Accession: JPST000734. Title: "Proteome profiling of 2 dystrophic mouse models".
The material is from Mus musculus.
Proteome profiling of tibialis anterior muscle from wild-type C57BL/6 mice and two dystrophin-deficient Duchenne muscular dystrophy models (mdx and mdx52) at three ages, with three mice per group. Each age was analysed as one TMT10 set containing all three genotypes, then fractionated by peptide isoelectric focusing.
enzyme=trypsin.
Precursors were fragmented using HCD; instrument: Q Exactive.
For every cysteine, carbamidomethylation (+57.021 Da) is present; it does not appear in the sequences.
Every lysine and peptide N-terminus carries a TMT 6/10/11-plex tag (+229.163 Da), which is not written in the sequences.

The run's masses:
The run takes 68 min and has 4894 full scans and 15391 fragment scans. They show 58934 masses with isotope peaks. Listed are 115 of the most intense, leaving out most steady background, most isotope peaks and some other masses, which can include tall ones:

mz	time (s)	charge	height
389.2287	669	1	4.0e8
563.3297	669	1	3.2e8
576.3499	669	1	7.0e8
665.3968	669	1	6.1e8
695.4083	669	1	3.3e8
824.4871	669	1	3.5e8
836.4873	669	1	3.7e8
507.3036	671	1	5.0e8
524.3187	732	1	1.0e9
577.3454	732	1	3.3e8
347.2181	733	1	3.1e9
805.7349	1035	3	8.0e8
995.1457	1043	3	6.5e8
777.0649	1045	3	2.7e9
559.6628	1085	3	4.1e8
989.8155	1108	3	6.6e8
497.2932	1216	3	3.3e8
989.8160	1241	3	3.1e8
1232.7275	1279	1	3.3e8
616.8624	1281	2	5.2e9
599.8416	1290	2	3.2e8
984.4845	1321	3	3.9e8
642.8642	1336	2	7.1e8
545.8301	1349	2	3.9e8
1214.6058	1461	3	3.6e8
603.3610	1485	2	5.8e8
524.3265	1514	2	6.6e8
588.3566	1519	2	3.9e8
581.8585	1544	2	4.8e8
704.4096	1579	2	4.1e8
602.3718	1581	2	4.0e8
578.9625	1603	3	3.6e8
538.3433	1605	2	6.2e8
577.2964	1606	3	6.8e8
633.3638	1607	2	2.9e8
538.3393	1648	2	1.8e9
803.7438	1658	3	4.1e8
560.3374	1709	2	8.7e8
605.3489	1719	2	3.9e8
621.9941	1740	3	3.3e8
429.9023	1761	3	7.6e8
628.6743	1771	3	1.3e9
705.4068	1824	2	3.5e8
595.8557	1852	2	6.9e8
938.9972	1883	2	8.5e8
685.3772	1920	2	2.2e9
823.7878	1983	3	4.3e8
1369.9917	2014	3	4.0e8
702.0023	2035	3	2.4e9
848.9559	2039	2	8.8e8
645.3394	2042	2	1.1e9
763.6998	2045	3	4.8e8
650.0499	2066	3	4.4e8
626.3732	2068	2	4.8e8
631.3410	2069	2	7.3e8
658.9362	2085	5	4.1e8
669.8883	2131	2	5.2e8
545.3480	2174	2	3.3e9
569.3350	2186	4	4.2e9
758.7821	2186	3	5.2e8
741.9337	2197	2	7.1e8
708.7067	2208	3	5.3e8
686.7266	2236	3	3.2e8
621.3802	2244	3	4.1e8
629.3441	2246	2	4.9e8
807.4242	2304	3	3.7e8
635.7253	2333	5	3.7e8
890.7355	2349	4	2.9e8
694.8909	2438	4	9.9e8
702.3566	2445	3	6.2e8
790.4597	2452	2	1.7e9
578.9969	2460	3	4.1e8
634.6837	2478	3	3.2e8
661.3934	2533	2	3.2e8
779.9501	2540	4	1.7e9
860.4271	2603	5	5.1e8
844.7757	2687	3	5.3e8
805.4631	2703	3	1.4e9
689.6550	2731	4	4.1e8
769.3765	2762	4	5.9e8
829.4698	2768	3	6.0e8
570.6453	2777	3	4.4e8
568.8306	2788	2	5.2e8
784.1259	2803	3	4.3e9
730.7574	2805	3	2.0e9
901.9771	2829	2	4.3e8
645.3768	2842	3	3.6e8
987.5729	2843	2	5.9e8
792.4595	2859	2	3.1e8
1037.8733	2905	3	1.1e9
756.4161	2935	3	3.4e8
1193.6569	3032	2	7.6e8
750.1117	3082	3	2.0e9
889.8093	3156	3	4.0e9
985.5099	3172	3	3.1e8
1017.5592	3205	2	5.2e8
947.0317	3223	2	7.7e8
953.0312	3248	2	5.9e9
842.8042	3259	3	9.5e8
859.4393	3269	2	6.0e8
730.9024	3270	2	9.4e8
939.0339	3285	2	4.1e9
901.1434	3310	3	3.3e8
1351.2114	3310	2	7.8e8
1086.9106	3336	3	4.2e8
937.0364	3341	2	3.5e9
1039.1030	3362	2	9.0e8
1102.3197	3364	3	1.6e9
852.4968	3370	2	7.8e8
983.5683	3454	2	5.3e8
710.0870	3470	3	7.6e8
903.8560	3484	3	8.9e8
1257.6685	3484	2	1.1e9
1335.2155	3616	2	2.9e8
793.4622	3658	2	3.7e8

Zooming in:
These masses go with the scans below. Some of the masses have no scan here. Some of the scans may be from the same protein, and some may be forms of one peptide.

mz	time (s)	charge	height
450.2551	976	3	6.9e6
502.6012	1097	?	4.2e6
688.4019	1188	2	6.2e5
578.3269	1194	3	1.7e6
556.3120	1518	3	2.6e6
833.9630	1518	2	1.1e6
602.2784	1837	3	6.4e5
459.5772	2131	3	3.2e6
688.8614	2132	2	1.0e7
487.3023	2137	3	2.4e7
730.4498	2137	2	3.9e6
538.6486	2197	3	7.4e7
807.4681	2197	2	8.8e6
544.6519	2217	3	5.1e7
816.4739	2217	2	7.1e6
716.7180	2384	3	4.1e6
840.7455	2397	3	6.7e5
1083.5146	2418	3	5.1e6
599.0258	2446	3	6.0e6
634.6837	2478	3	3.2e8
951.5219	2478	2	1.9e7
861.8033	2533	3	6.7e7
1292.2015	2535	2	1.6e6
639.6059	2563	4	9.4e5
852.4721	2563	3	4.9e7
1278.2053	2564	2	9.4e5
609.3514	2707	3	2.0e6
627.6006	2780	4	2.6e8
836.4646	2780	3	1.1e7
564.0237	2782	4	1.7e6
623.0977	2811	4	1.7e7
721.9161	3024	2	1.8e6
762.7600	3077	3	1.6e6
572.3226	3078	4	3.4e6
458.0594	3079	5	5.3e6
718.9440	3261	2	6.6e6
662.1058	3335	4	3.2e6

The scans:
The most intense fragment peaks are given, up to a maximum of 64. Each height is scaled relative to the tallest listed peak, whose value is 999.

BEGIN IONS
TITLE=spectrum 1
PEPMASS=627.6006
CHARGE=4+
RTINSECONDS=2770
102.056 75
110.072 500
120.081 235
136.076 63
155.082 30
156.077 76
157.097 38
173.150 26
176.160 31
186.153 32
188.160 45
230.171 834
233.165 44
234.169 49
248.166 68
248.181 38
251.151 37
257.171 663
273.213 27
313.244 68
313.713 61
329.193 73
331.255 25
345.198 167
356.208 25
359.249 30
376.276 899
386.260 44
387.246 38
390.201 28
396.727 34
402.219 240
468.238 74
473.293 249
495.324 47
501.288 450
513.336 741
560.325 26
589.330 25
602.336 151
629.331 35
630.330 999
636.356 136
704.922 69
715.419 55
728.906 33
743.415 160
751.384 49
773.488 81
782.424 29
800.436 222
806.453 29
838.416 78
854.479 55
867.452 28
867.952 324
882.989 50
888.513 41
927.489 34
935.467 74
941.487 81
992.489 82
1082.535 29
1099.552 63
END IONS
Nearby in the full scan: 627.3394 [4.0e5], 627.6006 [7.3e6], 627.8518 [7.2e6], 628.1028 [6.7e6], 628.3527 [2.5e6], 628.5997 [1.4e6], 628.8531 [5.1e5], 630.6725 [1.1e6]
Proposed sequence: DGVELGPSDKYDFLHK
Assignment confidence: 99%
Protein: Obscurin (Obscn, A2AAJ9)
Assigned peaks: 630.330 (b4), 376.276 (y1), 230.171 (tag ion), 513.336 (y2), 257.171 (y2^2), 110.072 (imm. H), 501.288 (b3), 867.952 (b12^2), 473.293 (a3), 402.219 (b2), 120.081 (imm. F), 800.436 (b6), 345.198 (b1), 743.415 (b5), 602.336 (a4), 636.356 (int. DKY), 773.488 (y4), 941.487 (b13^2), 102.056 (imm. E), 935.467 (int. PSDKYD), 704.922 (y7^2), 136.076 (imm. Y), 1099.552 (b9), 313.713 (y3^2), 715.419 (a5), 854.479 (y10^2), 882.989 (y11^2), 751.384 (int. DKYD), 495.324 (y2-H2O), 888.513 (y5), 157.097 (int. GV), 387.246 (y4^2), 251.151 (int. LH), 728.906 (b10^2), 155.082 (int. GP), 359.249 (y1-NH3), 782.424 (b6-H2O), 560.325 (int. SDK)

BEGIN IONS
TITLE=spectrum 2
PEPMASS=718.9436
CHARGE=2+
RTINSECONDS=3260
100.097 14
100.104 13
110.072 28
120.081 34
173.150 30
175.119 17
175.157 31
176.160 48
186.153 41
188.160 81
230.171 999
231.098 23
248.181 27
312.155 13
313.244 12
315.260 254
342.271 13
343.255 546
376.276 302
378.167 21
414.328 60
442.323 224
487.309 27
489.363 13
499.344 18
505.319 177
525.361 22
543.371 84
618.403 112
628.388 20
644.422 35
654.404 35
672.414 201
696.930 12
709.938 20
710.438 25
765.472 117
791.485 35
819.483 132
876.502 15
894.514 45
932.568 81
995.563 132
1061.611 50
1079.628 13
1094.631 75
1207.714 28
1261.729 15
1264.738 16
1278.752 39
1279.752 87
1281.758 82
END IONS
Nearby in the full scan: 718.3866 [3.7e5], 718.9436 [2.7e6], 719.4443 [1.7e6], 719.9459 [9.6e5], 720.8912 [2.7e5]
Proposed sequence: LVTEFLEK
Assignment confidence: 99%
Protein: All-trans-retinol dehydrogenase [NAD(+)] ADH7 (Adh7, Q64437)
Assigned peaks: 230.171 (tag ion), 343.255 (b1), 376.276 (y1), 315.260 (a1), 442.323 (b2), 672.414 (b4), 505.319 (y2), 819.483 (b5), 995.563 (y6), 765.472 (y4), 618.403 (y3), 543.371 (b3), 932.568 (b6), 1094.631 (y7), 414.328 (a2), 1061.611 (b7), 894.514 (y5), 791.485 (a5), 644.422 (a4), 654.404 (b4-H2O), 120.081 (imm. F), 487.309 (y2-H2O), 710.438 (prec-H2O^2 iso1), 231.098 (int. TE), 525.361 (b3-H2O), 378.167 (int. TEF), 709.938 (prec-H2O^2), 876.502 (y5-H2O)

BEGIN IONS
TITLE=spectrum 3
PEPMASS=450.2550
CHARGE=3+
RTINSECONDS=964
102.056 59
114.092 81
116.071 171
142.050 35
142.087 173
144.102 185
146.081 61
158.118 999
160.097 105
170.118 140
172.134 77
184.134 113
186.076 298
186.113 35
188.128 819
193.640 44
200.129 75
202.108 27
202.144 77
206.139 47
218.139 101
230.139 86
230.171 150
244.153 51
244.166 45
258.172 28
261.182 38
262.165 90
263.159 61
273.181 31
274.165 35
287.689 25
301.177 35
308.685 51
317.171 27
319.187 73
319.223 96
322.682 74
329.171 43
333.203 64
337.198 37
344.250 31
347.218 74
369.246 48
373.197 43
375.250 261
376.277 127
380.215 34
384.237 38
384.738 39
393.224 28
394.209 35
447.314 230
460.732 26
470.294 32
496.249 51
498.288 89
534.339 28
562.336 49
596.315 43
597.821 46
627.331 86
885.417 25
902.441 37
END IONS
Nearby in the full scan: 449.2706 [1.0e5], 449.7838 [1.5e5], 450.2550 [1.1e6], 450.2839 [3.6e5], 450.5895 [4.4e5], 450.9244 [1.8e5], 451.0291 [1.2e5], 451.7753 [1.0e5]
Proposed sequence: REEE[Methyl]DAK
Assignment confidence: 40%
Protein: Troponin T, fast skeletal muscle (Tnnt3, Q9QZ47), if the peptide is right
Assigned peaks: 447.314 (y2), 230.171 (tag ion), 376.277 (y1), 498.288 (b2-NH3), 627.331 (b3-NH3), 322.682 (b3^2), 102.056 (imm. E), 562.336 (y3), 193.640 (b1^2), 902.441 (b5), 394.209 (b4^2), 885.417 (b5-NH3)

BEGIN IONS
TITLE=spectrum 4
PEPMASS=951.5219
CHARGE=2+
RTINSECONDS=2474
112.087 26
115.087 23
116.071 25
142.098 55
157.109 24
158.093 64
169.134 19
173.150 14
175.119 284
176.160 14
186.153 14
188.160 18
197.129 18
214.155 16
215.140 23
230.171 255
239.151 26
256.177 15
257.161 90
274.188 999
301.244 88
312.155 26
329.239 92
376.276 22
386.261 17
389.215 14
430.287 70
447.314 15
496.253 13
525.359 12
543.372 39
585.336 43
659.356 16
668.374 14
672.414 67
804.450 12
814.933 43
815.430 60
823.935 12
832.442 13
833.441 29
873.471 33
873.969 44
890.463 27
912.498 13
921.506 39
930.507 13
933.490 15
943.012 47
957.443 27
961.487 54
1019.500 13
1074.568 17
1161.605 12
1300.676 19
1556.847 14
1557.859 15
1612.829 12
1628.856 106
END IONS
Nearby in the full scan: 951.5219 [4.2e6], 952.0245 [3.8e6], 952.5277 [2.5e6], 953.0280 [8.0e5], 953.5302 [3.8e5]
Proposed sequence: VTLECELSRPVDVR
Assignment confidence: 99%
Protein: Obscurin (Obscn, A2AAJ9)
Assigned peaks: 274.188 (y2), 175.119 (y1), 230.171 (tag ion), 1628.856 (b12), 329.239 (b1), 257.161 (y2-NH3), 301.244 (a1), 430.287 (b2), 672.414 (b4), 158.093 (y1-NH3), 815.430 (b12^2 iso1), 961.487 (b6), 943.012 (prec-NH3^2), 585.336 (y5), 814.933 (b12^2), 543.372 (b3), 312.155 (int. PVD), 112.087 (imm. R-NH3), 157.109 (y1-H2O), 215.140 (int. TL), 169.134 (int. PV-CO), 1300.676 (b9-NH3), 197.129 (int. PV), 1074.568 (b7), 659.356 (b9^2), 256.177 (y2-H2O), 933.490 (a6), 389.215 (y3), 832.442 (b5), 525.359 (b3-H2O), 804.450 (a5), 1161.605 (b8)

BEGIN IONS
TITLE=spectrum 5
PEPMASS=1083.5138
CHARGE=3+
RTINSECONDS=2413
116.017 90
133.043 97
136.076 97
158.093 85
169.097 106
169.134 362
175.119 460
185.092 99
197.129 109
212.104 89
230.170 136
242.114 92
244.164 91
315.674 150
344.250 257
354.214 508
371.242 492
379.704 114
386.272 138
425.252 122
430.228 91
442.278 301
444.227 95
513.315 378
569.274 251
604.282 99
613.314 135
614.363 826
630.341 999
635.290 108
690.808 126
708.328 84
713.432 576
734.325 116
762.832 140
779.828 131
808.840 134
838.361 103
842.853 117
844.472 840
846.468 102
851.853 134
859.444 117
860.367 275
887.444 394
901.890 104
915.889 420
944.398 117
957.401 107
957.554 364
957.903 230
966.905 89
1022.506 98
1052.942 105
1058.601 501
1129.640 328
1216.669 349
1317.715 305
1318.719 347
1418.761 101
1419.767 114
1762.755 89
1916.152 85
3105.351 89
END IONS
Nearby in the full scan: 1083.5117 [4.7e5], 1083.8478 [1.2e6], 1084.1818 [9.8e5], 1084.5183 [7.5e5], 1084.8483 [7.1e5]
Proposed sequence: REDAGEYSCTCGSQTTSATLMVTAAPVR
Assignment confidence: 99%
Protein: Obscurin (Obscn, A2AAJ9)
Assigned peaks: 630.341 (b3), 844.472 (y8), 614.363 (y6), 713.432 (y7), 354.214 (y3-NH3), 1058.601 (y10), 371.242 (y3), 175.119 (y1), 915.889 (b14^2), 887.444 (b6), 513.315 (y5), 957.554 (y9), 169.134 (int. PV-CO), 1216.669 (y12), 1318.719 (y13 iso1), 1129.640 (y11), 1317.715 (y13), 442.278 (y4), 569.274 (b8^2), 957.903 (b15-NH3^2), 315.674 (b3^2), 386.272 (b1), 230.170 (tag ion), 613.314 (b3-NH3), 851.853 (b13^2), 779.828 (b11^2), 690.808 (b10-H2O^2), 425.252 (y4-NH3), 842.853 (b13-H2O^2), 859.444 (a6), 1419.767 (y14 iso1), 379.704 (b5^2), 197.129 (int. PV), 957.401 (b15-H2O^2), 169.097 (int. AP), 1418.761 (y14), 133.043 (imm. C(cam)), 136.076 (imm. Y), 444.227 (b6^2), 158.093 (y1-NH3)

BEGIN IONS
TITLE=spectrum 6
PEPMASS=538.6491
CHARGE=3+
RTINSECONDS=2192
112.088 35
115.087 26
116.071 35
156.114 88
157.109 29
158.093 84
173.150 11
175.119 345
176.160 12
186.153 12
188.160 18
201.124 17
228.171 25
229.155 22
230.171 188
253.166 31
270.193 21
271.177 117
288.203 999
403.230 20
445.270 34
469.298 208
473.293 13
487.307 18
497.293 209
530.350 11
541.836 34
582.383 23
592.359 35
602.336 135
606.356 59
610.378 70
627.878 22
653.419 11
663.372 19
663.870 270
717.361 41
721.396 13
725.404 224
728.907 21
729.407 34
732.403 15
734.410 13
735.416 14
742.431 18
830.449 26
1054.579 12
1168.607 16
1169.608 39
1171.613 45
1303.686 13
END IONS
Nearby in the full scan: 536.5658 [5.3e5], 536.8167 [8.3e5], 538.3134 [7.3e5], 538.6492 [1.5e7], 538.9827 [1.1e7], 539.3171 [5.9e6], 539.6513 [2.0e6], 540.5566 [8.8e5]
Proposed sequence: D[Dehydrated]GIIDKEDLR
Assignment confidence: 85%
Protein: Myosin regulatory light chain 11 (Myl11, P97457)
Assigned peaks: 288.203 (y2), 175.119 (y1), 663.870 (b8^2), 725.404 (b5), 497.293 (b3), 469.298 (a3), 230.171 (tag ion), 602.336 (int. DKE), 271.177 (y2-NH3), 158.093 (y1-NH3), 610.378 (b4), 606.356 (b7^2), 717.361 (int. DKED), 112.088 (imm. R-NH3), 541.836 (b6^2), 445.270 (y5^2), 157.109 (y1-H2O), 582.383 (a4), 270.193 (y2-H2O), 403.230 (y3), 487.307 (int. KE), 473.293 (int. DK)

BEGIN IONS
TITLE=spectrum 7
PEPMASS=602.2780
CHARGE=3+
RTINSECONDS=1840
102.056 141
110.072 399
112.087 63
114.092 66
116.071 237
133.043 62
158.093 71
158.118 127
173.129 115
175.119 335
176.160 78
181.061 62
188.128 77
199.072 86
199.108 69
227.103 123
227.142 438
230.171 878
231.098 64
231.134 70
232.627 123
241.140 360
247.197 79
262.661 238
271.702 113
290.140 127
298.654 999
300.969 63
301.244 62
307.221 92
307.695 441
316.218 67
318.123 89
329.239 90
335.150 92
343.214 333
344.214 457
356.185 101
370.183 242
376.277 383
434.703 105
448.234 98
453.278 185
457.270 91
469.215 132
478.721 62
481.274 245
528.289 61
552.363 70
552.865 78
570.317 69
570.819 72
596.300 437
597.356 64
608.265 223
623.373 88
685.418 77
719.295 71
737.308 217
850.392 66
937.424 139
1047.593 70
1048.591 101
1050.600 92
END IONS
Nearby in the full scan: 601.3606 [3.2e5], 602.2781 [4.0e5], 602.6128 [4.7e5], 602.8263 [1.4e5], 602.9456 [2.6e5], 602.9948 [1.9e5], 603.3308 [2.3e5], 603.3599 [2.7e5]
Proposed sequence: NHDE[Methyl]ESLECLCR
Assignment confidence: 85%
Also possible: NHDEE[Methyl]SLECLCR, probability 5%
Protein: Eukaryotic translation initiation factor 4 gamma 3 (Eif4g3, Q80XI3) (or a close relative)
Assigned peaks, assuming the first: 298.654 (b3^2), 230.171 (tag ion), 344.214 (b1), 596.300 (b3), 110.072 (imm. H), 241.140 (b2^2), 175.119 (y1), 481.274 (b2), 370.183 (b4^2), 608.265 (y4), 737.308 (y5), 453.278 (a2), 102.056 (imm. E), 937.424 (y7), 469.215 (y7^2), 290.140 (b3-NH3^2), 232.627 (b2-NH3^2), 434.703 (b5^2), 448.234 (y3), 335.150 (y2), 318.123 (y2-NH3), 158.093 (y1-NH3), 719.295 (y5-H2O), 316.218 (a1), 850.392 (y6), 112.087 (imm. R-NH3), 133.043 (imm. C(cam))

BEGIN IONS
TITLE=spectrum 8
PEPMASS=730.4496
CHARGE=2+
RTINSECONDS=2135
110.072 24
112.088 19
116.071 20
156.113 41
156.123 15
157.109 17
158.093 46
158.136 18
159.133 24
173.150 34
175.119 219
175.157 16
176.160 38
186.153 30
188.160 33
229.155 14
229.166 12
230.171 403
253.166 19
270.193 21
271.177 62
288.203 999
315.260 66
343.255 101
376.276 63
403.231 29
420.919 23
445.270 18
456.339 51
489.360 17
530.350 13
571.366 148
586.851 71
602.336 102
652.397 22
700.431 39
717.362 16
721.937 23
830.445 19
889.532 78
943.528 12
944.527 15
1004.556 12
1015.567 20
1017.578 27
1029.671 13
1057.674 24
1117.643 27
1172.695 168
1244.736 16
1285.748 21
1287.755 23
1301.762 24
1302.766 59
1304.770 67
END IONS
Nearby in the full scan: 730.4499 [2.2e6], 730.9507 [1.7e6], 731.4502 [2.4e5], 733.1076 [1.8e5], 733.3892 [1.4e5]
Against scan 6, this peptide measures about 154.04 Da lighter. Recurring here: that scan's y1, y2, y3 and y5^2. Shifted by that mass, divided by the ion's charge: that scan's b3 to 343.255 (b1 here), b4 to 456.339 (b2 here), b5 to 571.366 (b3 here), b8^2 to 586.851 (b6^2 here).
Proposed sequence: IIDKEDLR
Assignment confidence: 99%
Protein: Myosin regulatory light chain 11 (Myl11, P97457)
Assigned peaks: 288.203 (y2), 230.171 (tag ion), 175.119 (y1), 1172.695 (b6), 571.366 (b3), 602.336 (int. DKE), 343.255 (b1), 889.532 (y5), 586.851 (b6^2), 315.260 (a1), 271.177 (y2-NH3), 456.339 (b2), 158.093 (y1-NH3), 403.231 (y3), 1117.643 (y7), 1057.674 (b5), 721.937 (prec-NH3^2), 270.193 (y2-H2O), 112.088 (imm. R-NH3), 445.270 (y5^2), 157.109 (y1-H2O), 717.362 (int. DKED), 1029.671 (a5), 1004.556 (y6)

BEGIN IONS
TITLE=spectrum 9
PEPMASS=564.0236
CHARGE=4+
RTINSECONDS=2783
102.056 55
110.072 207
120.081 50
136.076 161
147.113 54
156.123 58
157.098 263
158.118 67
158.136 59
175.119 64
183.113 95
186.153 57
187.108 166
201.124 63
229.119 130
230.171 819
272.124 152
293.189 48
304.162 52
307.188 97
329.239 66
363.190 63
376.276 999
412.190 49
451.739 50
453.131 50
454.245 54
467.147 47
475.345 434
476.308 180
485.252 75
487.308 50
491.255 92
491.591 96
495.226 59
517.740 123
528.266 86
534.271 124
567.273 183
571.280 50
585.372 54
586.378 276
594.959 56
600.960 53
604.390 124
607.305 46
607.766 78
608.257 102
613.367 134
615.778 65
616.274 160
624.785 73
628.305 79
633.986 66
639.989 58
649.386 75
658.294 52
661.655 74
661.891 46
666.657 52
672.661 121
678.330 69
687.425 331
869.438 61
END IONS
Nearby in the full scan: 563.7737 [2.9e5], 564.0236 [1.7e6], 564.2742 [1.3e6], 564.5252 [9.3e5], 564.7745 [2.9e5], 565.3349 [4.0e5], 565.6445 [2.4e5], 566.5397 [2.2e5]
Proposed sequence: not identified

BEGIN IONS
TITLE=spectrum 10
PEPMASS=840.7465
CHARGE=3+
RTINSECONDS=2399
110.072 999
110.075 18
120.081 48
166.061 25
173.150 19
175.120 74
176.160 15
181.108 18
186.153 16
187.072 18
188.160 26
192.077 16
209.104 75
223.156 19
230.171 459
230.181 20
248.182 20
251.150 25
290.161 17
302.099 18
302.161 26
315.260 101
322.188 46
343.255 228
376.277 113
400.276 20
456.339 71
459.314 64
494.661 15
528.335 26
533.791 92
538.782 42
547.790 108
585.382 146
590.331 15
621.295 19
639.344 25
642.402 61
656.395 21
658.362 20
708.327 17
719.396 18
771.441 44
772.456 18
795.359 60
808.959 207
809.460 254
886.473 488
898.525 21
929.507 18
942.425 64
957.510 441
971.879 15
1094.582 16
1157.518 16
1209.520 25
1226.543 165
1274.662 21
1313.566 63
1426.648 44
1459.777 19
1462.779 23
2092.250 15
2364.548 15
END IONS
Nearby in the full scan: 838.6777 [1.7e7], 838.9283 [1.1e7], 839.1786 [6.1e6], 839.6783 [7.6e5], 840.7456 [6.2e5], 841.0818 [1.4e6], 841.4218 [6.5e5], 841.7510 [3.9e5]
Proposed sequence: LLEGEDAHLSS[Dehydrated]SQFSSGSQSSR
Assignment confidence: 85%
Protein: Keratin, type I cytoskeletal 14 (KRT14, P02533, Homo sapiens) (or a close relative), a common contaminant
Assigned peaks: 110.072 (imm. H), 886.473 (b6), 230.171 (tag ion), 957.510 (b7), 343.255 (b1), 1226.543 (y12), 585.382 (b3), 547.790 (b8^2), 315.260 (a1), 209.104 (int. AH), 175.120 (y1), 456.339 (b2), 942.425 (y9), 1313.566 (y13), 642.402 (b4), 795.359 (y8), 120.081 (imm. F), 322.188 (int. AHL), 771.441 (b5), 1426.648 (y14), 538.782 (b8-H2O^2), 251.150 (int. HL), 1209.520 (y12-NH3), 223.156 (int. HL-CO), 621.295 (y6), 187.072 (int. EG), 302.099 (int. GED), 181.108 (int. AH-CO), 708.327 (y7), 1157.518 (y11)

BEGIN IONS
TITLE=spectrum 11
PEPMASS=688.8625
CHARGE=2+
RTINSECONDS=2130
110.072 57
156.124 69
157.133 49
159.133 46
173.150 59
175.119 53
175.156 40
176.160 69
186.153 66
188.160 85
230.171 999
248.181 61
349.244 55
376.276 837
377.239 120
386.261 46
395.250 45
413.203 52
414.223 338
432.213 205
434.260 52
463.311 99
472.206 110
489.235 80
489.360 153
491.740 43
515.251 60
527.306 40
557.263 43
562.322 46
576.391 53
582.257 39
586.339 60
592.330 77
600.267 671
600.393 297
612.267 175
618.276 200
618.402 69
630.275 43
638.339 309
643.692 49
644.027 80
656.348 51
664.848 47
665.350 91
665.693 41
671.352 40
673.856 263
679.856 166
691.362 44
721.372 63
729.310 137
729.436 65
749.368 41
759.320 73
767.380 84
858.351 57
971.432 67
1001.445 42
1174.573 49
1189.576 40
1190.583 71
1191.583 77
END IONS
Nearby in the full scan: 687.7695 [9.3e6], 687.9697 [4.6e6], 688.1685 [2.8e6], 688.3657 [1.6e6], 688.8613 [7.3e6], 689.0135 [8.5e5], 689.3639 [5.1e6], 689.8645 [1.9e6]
Proposed sequence: FSQEEIK and a calcium ion in place of two protons (+37.947 Da), position not fixed by the fragments
Assignment confidence: 90%
Protein: Myosin regulatory light chain 11 (Myl11, P97457) (or a close relative)
Assigned peaks: 230.171 (tag ion), 376.276 (y1), 600.393 (y3-H2O), 679.856 (prec-H2O^2), 489.360 (y2), 377.239 (b1), 767.380 (y4-H2O), 592.330 (b3), 759.320 (b4), 618.402 (y3), 349.244 (a1), 491.740 (y6-H2O^2), 1001.445 (b6)

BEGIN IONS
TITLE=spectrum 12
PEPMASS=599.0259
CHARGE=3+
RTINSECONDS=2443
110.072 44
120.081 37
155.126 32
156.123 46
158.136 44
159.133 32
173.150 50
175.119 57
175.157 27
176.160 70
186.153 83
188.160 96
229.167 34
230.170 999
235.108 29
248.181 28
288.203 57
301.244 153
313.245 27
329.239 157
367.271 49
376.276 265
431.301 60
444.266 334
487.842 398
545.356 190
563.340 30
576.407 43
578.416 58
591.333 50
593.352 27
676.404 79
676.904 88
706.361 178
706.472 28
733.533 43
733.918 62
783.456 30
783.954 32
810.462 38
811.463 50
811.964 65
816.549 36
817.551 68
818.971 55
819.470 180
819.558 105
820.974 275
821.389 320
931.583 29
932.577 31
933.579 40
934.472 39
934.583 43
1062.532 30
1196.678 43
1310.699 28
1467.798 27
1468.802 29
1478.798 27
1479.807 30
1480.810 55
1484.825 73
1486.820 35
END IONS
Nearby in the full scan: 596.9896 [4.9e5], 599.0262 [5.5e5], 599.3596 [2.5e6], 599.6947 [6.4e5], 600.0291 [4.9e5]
Proposed sequence: VDFDDIQKK
Assignment confidence: 99%
Protein: Troponin T, fast skeletal muscle (Tnnt3, Q9QZ47)
Assigned peaks: 230.170 (tag ion), 487.842 (y4^2), 444.266 (b2), 821.389 (b5), 376.276 (y1), 545.356 (y5^2), 706.361 (b4), 329.239 (b1), 301.244 (a1), 676.904 (y7^2 iso1), 676.404 (y7^2), 733.918 (y8^2), 431.301 (y3^2), 591.333 (b3), 367.271 (y2^2), 733.533 (y2), 934.472 (b6), 120.081 (imm. F), 1062.532 (b7), 563.340 (a3), 593.352 (prec-NH3^3)

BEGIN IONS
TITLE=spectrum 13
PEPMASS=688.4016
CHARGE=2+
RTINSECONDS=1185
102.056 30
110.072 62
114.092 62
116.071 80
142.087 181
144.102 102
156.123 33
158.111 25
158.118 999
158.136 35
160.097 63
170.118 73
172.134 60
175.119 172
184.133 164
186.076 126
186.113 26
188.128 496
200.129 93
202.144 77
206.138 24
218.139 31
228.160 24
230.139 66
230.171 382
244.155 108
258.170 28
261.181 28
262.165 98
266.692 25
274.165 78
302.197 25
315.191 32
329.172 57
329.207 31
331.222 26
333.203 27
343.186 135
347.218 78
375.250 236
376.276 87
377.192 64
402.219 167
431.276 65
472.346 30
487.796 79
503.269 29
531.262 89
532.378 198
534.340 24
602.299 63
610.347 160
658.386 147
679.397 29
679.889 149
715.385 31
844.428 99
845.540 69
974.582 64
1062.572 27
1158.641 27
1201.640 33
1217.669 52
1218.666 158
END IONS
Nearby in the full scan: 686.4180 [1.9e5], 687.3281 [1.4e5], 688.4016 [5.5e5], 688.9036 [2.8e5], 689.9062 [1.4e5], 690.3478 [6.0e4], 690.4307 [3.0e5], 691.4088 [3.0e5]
Proposed sequence: GDEALEKR
Assignment confidence: 99%
Protein: Phosphoserine aminotransferase (Psat1, Q99K85)
Assigned peaks: 230.171 (tag ion), 532.378 (y2), 175.119 (y1), 402.219 (b2), 679.889 (prec-NH3^2), 844.428 (b6), 531.262 (b3), 487.796 (y6^2), 845.540 (y5), 974.582 (y6), 602.299 (b4), 715.385 (b5), 102.056 (imm. E), 503.269 (a3), 679.397 (prec-H2O^2)

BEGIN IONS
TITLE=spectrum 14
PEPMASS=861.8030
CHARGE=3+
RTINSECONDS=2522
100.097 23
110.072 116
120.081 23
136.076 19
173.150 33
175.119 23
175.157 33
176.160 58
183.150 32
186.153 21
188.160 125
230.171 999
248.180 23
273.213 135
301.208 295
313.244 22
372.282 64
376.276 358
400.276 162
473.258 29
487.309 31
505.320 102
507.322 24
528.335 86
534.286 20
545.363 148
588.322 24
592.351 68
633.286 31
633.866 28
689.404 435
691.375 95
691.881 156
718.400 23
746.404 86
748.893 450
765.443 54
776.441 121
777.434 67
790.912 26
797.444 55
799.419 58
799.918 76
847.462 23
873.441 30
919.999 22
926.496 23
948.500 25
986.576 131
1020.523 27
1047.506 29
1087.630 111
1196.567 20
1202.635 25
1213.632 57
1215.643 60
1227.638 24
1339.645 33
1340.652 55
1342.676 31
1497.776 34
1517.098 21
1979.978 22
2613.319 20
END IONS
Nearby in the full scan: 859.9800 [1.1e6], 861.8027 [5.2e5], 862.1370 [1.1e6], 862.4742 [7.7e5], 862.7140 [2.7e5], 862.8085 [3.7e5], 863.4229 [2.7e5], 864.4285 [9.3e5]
Proposed sequence: AVQW[Dioxidation]YKDDTPLSPSEK
Assignment confidence: 90%
Protein: Obscurin (Obscn, A2AAJ9)
Assigned peaks: 230.171 (tag ion), 748.893 (b8^2), 689.404 (y4), 376.276 (y1), 301.208 (b1), 400.276 (b2), 691.881 (b7^2 iso1), 273.213 (a1), 986.576 (y7), 776.441 (y5), 1087.630 (y8), 505.320 (y2), 691.375 (b7^2), 528.335 (b3), 746.404 (b4), 799.918 (b9^2 iso1), 592.351 (y3), 372.282 (a2), 799.419 (b9^2), 487.309 (y2-H2O), 633.866 (b6^2), 790.912 (b9-NH3^2), 588.322 (int. KDD), 136.076 (imm. Y)

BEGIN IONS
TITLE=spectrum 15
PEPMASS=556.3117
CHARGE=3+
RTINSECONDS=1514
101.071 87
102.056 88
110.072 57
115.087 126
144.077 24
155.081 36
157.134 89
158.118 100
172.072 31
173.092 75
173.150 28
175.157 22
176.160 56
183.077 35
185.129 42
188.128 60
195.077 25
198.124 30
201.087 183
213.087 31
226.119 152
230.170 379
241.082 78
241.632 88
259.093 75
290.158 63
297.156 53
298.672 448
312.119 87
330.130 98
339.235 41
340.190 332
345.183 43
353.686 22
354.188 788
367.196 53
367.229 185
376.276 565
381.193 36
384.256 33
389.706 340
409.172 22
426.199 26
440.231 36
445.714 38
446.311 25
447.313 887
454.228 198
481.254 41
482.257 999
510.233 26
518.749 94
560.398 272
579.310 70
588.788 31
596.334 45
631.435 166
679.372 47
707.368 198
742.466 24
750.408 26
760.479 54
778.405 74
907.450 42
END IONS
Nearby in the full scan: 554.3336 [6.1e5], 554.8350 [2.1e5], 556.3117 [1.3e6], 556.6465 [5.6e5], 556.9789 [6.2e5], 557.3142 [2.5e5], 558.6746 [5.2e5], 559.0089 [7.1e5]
Proposed sequence: HDPQAEEALAK
Assignment confidence: 99%
Protein: Cohesin subunit SA-1 (Stag1, Q9D3E6)
Assigned peaks: 482.257 (b2), 447.313 (y2), 354.188 (b4^2), 376.276 (y1), 230.170 (tag ion), 389.706 (b5^2), 560.398 (y3), 707.368 (b4), 454.228 (b6^2), 367.229 (b1), 201.087 (int. AE), 631.435 (y4), 226.119 (int. PQ), 330.130 (int. AEE), 518.749 (b7^2), 157.134 (int. AL-CO), 241.632 (b2^2), 102.056 (imm. E), 101.071 (imm. Q), 312.119 (int. AEE-H2O), 241.082 (int. EE-H2O), 259.093 (int. EE), 173.092 (int. AE-CO), 778.405 (b5), 579.310 (b3), 290.158 (b3^2), 110.072 (imm. H), 760.479 (y5), 297.156 (int. PQA), 679.372 (a4), 345.183 (b4-H2O^2), 185.129 (int. AL), 907.450 (b6), 339.235 (a1), 445.714 (b6-NH3^2), 381.193 (b5-NH3^2), 183.077 (int. AE-H2O), 213.087 (int. DP), 198.124 (int. PQ-CO), 510.233 (b7-NH3^2), 750.408 (a5), 426.199 (int. PQAE), 742.466 (y5-H2O)

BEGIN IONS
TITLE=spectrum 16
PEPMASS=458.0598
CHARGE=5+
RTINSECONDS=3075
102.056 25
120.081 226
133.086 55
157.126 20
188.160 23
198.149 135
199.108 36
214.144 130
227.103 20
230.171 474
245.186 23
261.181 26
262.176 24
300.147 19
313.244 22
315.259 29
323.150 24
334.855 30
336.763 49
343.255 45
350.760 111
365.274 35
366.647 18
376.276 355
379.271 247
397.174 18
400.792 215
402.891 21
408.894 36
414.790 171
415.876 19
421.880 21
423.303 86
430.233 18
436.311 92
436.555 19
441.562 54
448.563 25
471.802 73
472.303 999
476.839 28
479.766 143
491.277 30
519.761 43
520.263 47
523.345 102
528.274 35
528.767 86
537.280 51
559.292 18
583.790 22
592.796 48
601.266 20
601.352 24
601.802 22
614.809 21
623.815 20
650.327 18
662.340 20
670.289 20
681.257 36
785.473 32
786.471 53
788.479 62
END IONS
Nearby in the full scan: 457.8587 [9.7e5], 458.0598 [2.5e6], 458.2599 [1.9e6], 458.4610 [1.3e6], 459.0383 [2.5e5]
Proposed sequence: LKGADPEDVITGAFK plus a calcium ion in place of two protons (+37.947 Da), site not determined
Assignment confidence: 90%
Protein: Myosin regulatory light chain 11 (Myl11, P97457)
Assigned peaks: 472.303 (b5^2), 230.171 (tag ion), 376.276 (y1), 379.271 (b3^2), 120.081 (imm. F), 414.790 (b4^2), 350.760 (b2^2), 523.345 (y2), 343.255 (b1), 199.108 (int. PE-CO), 315.259 (a1), 102.056 (imm. E), 262.176 (y2^2), 601.352 (int. KGAD), 614.809 (y9-H2O^2), 227.103 (int. PE), 623.815 (y9^2), 559.292 (y8^2)

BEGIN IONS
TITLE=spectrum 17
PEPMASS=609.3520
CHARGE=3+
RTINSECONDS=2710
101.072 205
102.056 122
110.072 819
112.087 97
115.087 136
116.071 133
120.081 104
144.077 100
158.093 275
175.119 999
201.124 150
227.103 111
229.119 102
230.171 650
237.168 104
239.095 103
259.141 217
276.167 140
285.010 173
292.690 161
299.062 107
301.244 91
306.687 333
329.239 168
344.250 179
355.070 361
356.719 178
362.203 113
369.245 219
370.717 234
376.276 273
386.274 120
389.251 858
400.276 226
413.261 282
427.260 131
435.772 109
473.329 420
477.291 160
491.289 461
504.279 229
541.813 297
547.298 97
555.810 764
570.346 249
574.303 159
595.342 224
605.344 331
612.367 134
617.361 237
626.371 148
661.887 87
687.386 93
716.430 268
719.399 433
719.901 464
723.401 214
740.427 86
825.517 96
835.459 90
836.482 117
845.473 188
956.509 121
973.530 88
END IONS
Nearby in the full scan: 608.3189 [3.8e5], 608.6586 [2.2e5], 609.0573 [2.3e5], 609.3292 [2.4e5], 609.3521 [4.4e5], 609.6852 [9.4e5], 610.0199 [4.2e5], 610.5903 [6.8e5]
Proposed sequence: RPEQLQEVLDITR
Assignment confidence: 99%
Protein: Inositol hexakisphosphate and diphosphoinositol-pentakisphosphate kinase 1 (Ppip5k1, A2ARP1)
Assigned peaks: 175.119 (y1), 389.251 (y3), 555.810 (b7^2), 230.171 (tag ion), 719.901 (b10^2 iso1), 491.289 (b6^2), 719.399 (b10^2), 306.687 (b3^2), 605.344 (b8^2), 158.093 (y1-NH3), 716.430 (y6), 617.361 (y5), 370.717 (b4^2), 504.279 (y4), 595.342 (b3-NH3), 259.141 (y2-NH3), 723.401 (b4-NH3), 101.072 (imm. Q), 845.473 (y7), 201.124 (int. EV-CO), 276.167 (y2), 612.367 (b3), 427.260 (b5^2), 102.056 (imm. E), 956.509 (y8-NH3), 386.274 (b1), 836.482 (b5-NH3), 362.203 (b4-NH3^2), 227.103 (int. PE), 229.119 (int. EV), 112.087 (imm. R-NH3), 547.298 (b7-NH3^2), 973.530 (y8), 661.887 (b9^2), 740.427 (b4)

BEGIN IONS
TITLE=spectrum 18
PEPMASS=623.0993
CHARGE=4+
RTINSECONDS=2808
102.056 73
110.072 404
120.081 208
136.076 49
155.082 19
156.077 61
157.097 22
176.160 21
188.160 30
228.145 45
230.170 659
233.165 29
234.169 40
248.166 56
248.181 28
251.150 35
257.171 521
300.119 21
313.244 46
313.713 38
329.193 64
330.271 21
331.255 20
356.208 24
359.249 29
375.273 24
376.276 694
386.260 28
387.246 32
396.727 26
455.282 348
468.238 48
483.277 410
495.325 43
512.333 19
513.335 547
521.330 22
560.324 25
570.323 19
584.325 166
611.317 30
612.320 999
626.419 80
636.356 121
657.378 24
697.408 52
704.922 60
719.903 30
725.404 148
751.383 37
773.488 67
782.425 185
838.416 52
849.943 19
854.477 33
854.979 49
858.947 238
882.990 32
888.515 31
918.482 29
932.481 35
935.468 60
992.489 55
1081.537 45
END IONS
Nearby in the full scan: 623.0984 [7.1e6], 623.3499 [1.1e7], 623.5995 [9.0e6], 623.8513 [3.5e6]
Relative to scan 1, this peptide measures about 18.01 Da lighter. Shared peaks include scan 1's y2^2, y3^2, y4, y4^2, y5, y7^2, y10^2 and y11^2. Shifted by that mass: that scan's b3 to 483.277, b4 to 612.320, b5 to 725.404, b6 to 782.425, b9 to 1081.537.
Proposed sequence: D[Dehydrated]GVELGPSDKYDFLHK
Assignment confidence: 85%
Protein: Obscurin (Obscn, A2AAJ9)
Assigned peaks: 612.320 (b4), 376.276 (y1), 230.170 (tag ion), 513.335 (y2), 257.171 (y2^2), 483.277 (b3), 110.072 (imm. H), 455.282 (a3), 858.947 (b12^2), 120.081 (imm. F), 782.425 (b6), 584.325 (a4), 725.404 (b5), 636.356 (int. DKY), 626.419 (y3), 102.056 (imm. E), 773.488 (y4), 935.468 (int. PSDKYD), 704.922 (y7^2), 697.408 (a5), 136.076 (imm. Y), 854.979 (y10^2 iso1), 1081.537 (b9), 495.325 (y2-H2O), 313.713 (y3^2), 751.383 (int. DKYD), 251.150 (int. LH), 932.481 (b13^2), 854.477 (y10^2), 882.990 (y11^2), 387.246 (y4^2), 888.515 (y5), 719.903 (b10^2), 359.249 (y1-NH3), 560.324 (int. SDK), 657.378 (int. PSDK), 521.330 (int. KY), 157.097 (int. GV), 300.119 (int. PSD), 849.943 (b12-H2O^2), 155.082 (int. GP)

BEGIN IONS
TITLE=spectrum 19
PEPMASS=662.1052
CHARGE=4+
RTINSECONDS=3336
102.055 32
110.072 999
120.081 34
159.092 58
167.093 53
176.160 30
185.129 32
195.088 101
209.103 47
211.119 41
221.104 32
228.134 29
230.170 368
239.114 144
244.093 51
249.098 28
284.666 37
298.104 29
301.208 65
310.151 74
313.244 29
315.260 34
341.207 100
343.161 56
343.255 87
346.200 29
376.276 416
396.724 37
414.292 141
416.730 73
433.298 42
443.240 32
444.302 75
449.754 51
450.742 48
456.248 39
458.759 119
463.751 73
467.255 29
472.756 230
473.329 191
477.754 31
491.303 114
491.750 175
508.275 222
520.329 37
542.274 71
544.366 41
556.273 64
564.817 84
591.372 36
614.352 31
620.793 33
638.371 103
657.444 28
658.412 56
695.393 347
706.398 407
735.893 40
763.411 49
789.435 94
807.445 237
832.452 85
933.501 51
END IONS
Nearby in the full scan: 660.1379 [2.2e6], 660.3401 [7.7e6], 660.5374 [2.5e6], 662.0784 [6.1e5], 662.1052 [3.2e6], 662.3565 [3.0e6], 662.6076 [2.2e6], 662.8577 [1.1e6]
Proposed sequence: LTFDTHALVQDLETHGFDK
Assignment confidence: 99%
Protein: Coiled-coil domain-containing protein 90B, mitochondrial (Ccdc90b, Q8C3X2)
Assigned peaks: 110.072 (imm. H), 376.276 (y1), 706.398 (b4), 230.170 (tag ion), 695.393 (y4), 807.445 (b5), 472.756 (b6^2), 508.275 (b7^2), 239.114 (int. TH), 491.303 (y2), 638.371 (y3), 195.088 (int. HG), 789.435 (b5-H2O), 343.255 (b1), 832.452 (y5), 564.817 (b8^2), 444.302 (b2), 310.151 (int. THA), 463.751 (b6-H2O^2), 416.730 (y5^2), 343.161 (int. VQD), 167.093 (int. HG-CO), 933.501 (y6), 244.093 (int. QD), 209.103 (int. HA), 211.119 (int. TH-CO), 735.893 (b11^2), 456.248 (int. LVQD), 591.372 (b3), 120.081 (imm. F), 315.260 (a1), 185.129 (int. AL), 221.104 (int. TH-H2O), 102.055 (imm. E), 614.352 (b9^2), 228.134 (int. VQ), 467.255 (y6^2)

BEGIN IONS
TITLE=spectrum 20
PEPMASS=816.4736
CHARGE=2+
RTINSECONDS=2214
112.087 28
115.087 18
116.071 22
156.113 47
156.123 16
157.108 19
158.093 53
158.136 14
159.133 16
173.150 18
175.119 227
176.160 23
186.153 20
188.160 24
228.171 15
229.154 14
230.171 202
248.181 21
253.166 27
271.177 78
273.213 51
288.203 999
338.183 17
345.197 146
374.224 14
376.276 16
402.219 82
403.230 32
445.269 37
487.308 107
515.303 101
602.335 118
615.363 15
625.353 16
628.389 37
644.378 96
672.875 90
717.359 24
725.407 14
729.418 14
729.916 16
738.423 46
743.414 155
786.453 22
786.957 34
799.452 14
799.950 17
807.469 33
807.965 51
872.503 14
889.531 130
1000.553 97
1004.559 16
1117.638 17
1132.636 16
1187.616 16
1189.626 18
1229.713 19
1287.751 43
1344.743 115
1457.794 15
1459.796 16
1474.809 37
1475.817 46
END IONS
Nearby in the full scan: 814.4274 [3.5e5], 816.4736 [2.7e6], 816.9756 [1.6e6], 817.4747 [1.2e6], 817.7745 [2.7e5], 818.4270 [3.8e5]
Relative to scan 6, the neutral mass is about 18.01 Da heavier. The peaks in common include that scan's y1, y2, y3 and y5^2. Moved by the same mass, divided by the ion's charge: scan 6's b3 to 515.303, b4 to 628.389, b5 to 743.414, b7^2 to 615.363, b8^2 to 672.875.
Proposed sequence: DGIIDKEDLR
Assignment confidence: 99%
Protein: Myosin regulatory light chain 11 (Myl11, P97457)
Assigned peaks: 288.203 (y2), 175.119 (y1), 230.171 (tag ion), 743.414 (b5), 345.197 (b1), 889.531 (y5), 602.335 (int. DKE), 1344.743 (b8), 487.308 (a3), 515.303 (b3), 644.378 (y9^2), 672.875 (b8^2), 402.219 (b2), 271.177 (y2-NH3), 158.093 (y1-NH3), 807.965 (prec-NH3^2), 1287.751 (y9), 628.389 (b4), 445.269 (y5^2), 807.469 (prec-H2O^2), 403.230 (y3), 112.087 (imm. R-NH3), 717.359 (int. DKED), 1229.713 (b7), 157.108 (y1-H2O), 1117.638 (y7), 729.916 (b9^2 iso1), 1004.559 (y6), 615.363 (b7^2), 374.224 (a2), 872.503 (y5-NH3), 725.407 (b5-H2O), 729.418 (b9^2)

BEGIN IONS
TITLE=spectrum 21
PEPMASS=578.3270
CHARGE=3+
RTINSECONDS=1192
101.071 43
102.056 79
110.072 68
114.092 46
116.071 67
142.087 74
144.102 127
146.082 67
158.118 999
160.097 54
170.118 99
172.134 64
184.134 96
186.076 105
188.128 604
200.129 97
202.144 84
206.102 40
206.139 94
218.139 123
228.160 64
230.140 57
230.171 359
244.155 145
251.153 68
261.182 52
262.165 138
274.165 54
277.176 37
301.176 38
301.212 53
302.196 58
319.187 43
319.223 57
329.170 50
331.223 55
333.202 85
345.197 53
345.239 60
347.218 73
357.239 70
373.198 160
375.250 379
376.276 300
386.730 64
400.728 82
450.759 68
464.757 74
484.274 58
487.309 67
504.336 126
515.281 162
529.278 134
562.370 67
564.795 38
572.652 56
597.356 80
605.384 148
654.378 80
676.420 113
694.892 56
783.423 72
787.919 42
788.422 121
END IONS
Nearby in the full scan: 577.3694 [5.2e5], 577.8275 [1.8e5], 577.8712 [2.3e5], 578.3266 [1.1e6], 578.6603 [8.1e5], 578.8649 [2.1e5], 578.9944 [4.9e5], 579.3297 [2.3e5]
Proposed sequence: DRLGEQEATQK
Assignment confidence: 99%
Protein: AHNAK nucleoprotein 2 (Ahnak2, A0A7N9VR94)
Assigned peaks: 230.171 (tag ion), 376.276 (y1), 605.384 (y3), 244.155 (y2-NH3^2), 529.278 (b7^2), 504.336 (y2), 676.420 (y4), 400.728 (b5^2), 597.356 (b3-NH3), 654.378 (b4-NH3), 102.056 (imm. E), 464.757 (b6^2), 783.423 (b5-NH3), 251.153 (b2^2), 487.309 (y2-NH3), 484.274 (b2-NH3), 572.652 (prec-NH3^3), 694.892 (y10^2), 345.197 (b1), 101.071 (imm. Q), 564.795 (b8^2)

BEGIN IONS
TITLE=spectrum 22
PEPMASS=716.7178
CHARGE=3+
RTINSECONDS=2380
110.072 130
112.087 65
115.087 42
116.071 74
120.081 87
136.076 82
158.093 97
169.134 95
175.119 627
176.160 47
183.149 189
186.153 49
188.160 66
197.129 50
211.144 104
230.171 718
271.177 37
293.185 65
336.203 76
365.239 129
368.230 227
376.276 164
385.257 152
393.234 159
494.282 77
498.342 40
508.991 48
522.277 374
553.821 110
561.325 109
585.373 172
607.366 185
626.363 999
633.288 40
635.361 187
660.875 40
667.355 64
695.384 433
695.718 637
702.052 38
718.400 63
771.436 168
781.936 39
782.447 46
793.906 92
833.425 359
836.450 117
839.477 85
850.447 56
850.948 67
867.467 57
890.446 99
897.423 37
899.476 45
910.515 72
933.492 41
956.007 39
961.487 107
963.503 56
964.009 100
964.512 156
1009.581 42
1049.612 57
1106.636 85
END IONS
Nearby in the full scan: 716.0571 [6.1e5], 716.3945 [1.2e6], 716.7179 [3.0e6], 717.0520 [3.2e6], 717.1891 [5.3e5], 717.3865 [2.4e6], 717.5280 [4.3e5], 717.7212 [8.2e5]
Proposed sequence: YEIM[Oxidation]DGAPVRGESIPIR
Assignment confidence: 99%
Protein: Vacuolar protein sorting-associated protein 26B (Vps26b, Q8C0E2)
Assigned peaks: 626.363 (y12^2), 230.171 (tag ion), 695.718 (prec-CH4SO^3 iso1), 175.119 (y1), 695.384 (prec-CH4SO^3), 522.277 (b2), 833.425 (b5-CH4SO), 368.230 (y3-NH3), 183.149 (int. IP-CO), 635.361 (b3), 607.366 (a3), 585.373 (y5), 771.436 (y7), 393.234 (b1), 385.257 (y3), 365.239 (a1), 553.821 (y10-NH3^2), 961.487 (b7-CH4SO), 211.144 (int. IP), 890.446 (b6-CH4SO), 158.093 (y1-NH3), 169.134 (int. PV-CO), 1106.636 (y10-NH3), 136.076 (imm. Y), 494.282 (a2), 910.515 (y8-NH3), 112.087 (imm. R-NH3), 718.400 (b4-CH4SO), 197.129 (int. PV), 1009.581 (y9-NH3), 498.342 (y4), 271.177 (y2-NH3), 897.423 (b5)

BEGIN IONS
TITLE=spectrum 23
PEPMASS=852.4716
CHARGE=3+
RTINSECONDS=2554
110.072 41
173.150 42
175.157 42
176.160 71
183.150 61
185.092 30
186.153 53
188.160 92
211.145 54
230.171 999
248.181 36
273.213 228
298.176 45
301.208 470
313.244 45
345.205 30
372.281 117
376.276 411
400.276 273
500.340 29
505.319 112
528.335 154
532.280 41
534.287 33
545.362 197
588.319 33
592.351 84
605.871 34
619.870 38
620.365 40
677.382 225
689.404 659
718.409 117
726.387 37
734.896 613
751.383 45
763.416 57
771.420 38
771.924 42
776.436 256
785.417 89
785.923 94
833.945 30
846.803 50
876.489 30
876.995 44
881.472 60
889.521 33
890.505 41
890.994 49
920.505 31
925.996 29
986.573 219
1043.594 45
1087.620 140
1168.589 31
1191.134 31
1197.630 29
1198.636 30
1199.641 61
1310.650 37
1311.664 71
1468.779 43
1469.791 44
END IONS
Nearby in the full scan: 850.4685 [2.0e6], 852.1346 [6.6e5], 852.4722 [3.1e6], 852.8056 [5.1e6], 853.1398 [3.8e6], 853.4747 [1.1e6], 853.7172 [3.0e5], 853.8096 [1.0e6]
Compared with scan 14, the neutral mass is about 27.99 Da lighter. Recurring here: scan 14's b3, y1, y2, y3, y4, y5, y7 and y8. Moved by the same mass, divided by the ion's charge: that scan's b4 to 718.409, b6^2 to 619.870, b7^2 to 677.382, b8^2 to 734.896, b9^2 to 785.417.
Proposed sequence: AVQW[Trp->Kynurenin]YKDDTPLSPSEK
Assignment confidence: 90%
Protein: Obscurin (Obscn, A2AAJ9)
Assigned peaks: 230.171 (tag ion), 689.404 (y4), 734.896 (b8^2), 301.208 (b1), 376.276 (y1), 400.276 (b2), 776.436 (y5), 273.213 (a1), 677.382 (b7^2), 986.573 (y7), 528.335 (b3), 1087.620 (y8), 718.409 (b4), 372.281 (a2), 505.319 (y2), 785.923 (b9^2 iso1), 785.417 (b9^2), 592.351 (y3), 183.150 (int. PL-CO), 881.472 (b5), 211.145 (int. PL), 846.803 (prec-NH3^3), 751.383 (int. YKDD), 298.176 (int. PLS), 1469.791 (b8 iso1), 1468.779 (b8), 619.870 (b6^2), 726.387 (b8-NH3^2), 588.319 (int. KDD), 889.521 (y6), 185.092 (int. SP), 345.205 (y4^2), 833.945 (b10^2), 500.340 (a3)

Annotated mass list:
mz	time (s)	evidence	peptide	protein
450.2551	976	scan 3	REEE[Methyl]DAK (only a guess)	Tnnt3, if the peptide is right
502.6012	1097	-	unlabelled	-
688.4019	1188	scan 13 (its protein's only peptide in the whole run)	GDEALEKR	Psat1 (rests on one peptide)
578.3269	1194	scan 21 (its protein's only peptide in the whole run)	DRLGEQEATQK	Ahnak2 (rests on one peptide)
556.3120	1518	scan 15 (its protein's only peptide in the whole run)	HDPQAEEALAK	Stag1 (rests on one peptide)
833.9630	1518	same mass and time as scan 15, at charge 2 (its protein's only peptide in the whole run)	HDPQAEEALAK	Stag1 (rests on one peptide)
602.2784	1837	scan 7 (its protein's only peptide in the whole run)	NHDE[Methyl]ESLECLCR (site uncertain)	Eif4g3 (or a close relative) (rests on one peptide)
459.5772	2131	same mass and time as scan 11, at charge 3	FSQEEIK and a calcium ion in place of two protons (+37.947 Da), position not fixed by the fragments	Myl11 (or a close relative)
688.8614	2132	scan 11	FSQEEIK + a calcium ion in place of two protons (+37.947 Da) (site open)	Myl11 (or a close relative)
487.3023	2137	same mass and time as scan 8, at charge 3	IIDKEDLR	Myl11
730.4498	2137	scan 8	IIDKEDLR	Myl11
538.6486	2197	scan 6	D[Dehydrated]GIIDKEDLR	Myl11
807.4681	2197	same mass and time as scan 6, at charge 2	D[Dehydrated]GIIDKEDLR	Myl11
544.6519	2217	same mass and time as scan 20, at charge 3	DGIIDKEDLR	Myl11
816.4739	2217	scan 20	DGIIDKEDLR	Myl11
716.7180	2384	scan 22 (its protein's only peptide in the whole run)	YEIM[Oxidation]DGAPVRGESIPIR	Vps26b (rests on one peptide)
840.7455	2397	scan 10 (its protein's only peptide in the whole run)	LLEGEDAHLSS[Dehydrated]SQFSSGSQSSR	KRT14 of Homo sapiens (or a close relative), a contaminant (rests on one peptide)
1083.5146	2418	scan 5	REDAGEYSCTCGSQTTSATLMVTAAPVR	Obscn
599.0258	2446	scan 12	VDFDDIQKK	Tnnt3
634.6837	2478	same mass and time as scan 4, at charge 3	VTLECELSRPVDVR	Obscn
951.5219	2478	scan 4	VTLECELSRPVDVR	Obscn
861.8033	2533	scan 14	AVQW[Dioxidation]YKDDTPLSPSEK	Obscn
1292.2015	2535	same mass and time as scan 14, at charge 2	AVQW[Dioxidation]YKDDTPLSPSEK	Obscn
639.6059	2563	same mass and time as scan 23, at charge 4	AVQW[Trp->Kynurenin]YKDDTPLSPSEK	Obscn
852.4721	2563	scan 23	AVQW[Trp->Kynurenin]YKDDTPLSPSEK	Obscn
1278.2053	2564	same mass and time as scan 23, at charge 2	AVQW[Trp->Kynurenin]YKDDTPLSPSEK	Obscn
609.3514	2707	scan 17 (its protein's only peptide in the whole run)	RPEQLQEVLDITR	Ppip5k1 (rests on one peptide)
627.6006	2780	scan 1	DGVELGPSDKYDFLHK	Obscn
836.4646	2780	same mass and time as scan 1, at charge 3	DGVELGPSDKYDFLHK	Obscn
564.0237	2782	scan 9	unlabelled	-
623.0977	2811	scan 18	D[Dehydrated]GVELGPSDKYDFLHK	Obscn
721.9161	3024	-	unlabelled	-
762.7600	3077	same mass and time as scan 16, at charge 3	LKGADPEDVITGAFK plus a calcium ion in place of two protons (+37.947 Da), site not determined	Myl11
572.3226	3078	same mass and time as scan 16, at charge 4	LKGADPEDVITGAFK with a calcium ion in place of two protons (+37.947 Da) (unlocalised)	Myl11
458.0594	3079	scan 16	LKGADPEDVITGAFK and a calcium ion in place of two protons (+37.947 Da), position not fixed by the fragments	Myl11
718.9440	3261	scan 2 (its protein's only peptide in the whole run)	LVTEFLEK	Adh7 (rests on one peptide)
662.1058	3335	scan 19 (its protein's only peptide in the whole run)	LTFDTHALVQDLETHGFDK	Ccdc90b (rests on one peptide)

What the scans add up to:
- Scans 1, 4, 5, 14, 18 and 23: 4 peptides of Obscurin (Obscn, A2AAJ9). These scans cover residues 2616-2629, 2930-2945, 3114-3129 and 4898-4925 of its 8886 residues.
- Scans 6, 8, 11, 16 and 20: 4 peptides of Myosin regulatory light chain 11 (Myl11, P97457). These scans cover residues 42-51, 91-105 and 131-137 of its 169 residues. 1 of the peptides could also come from a close relative.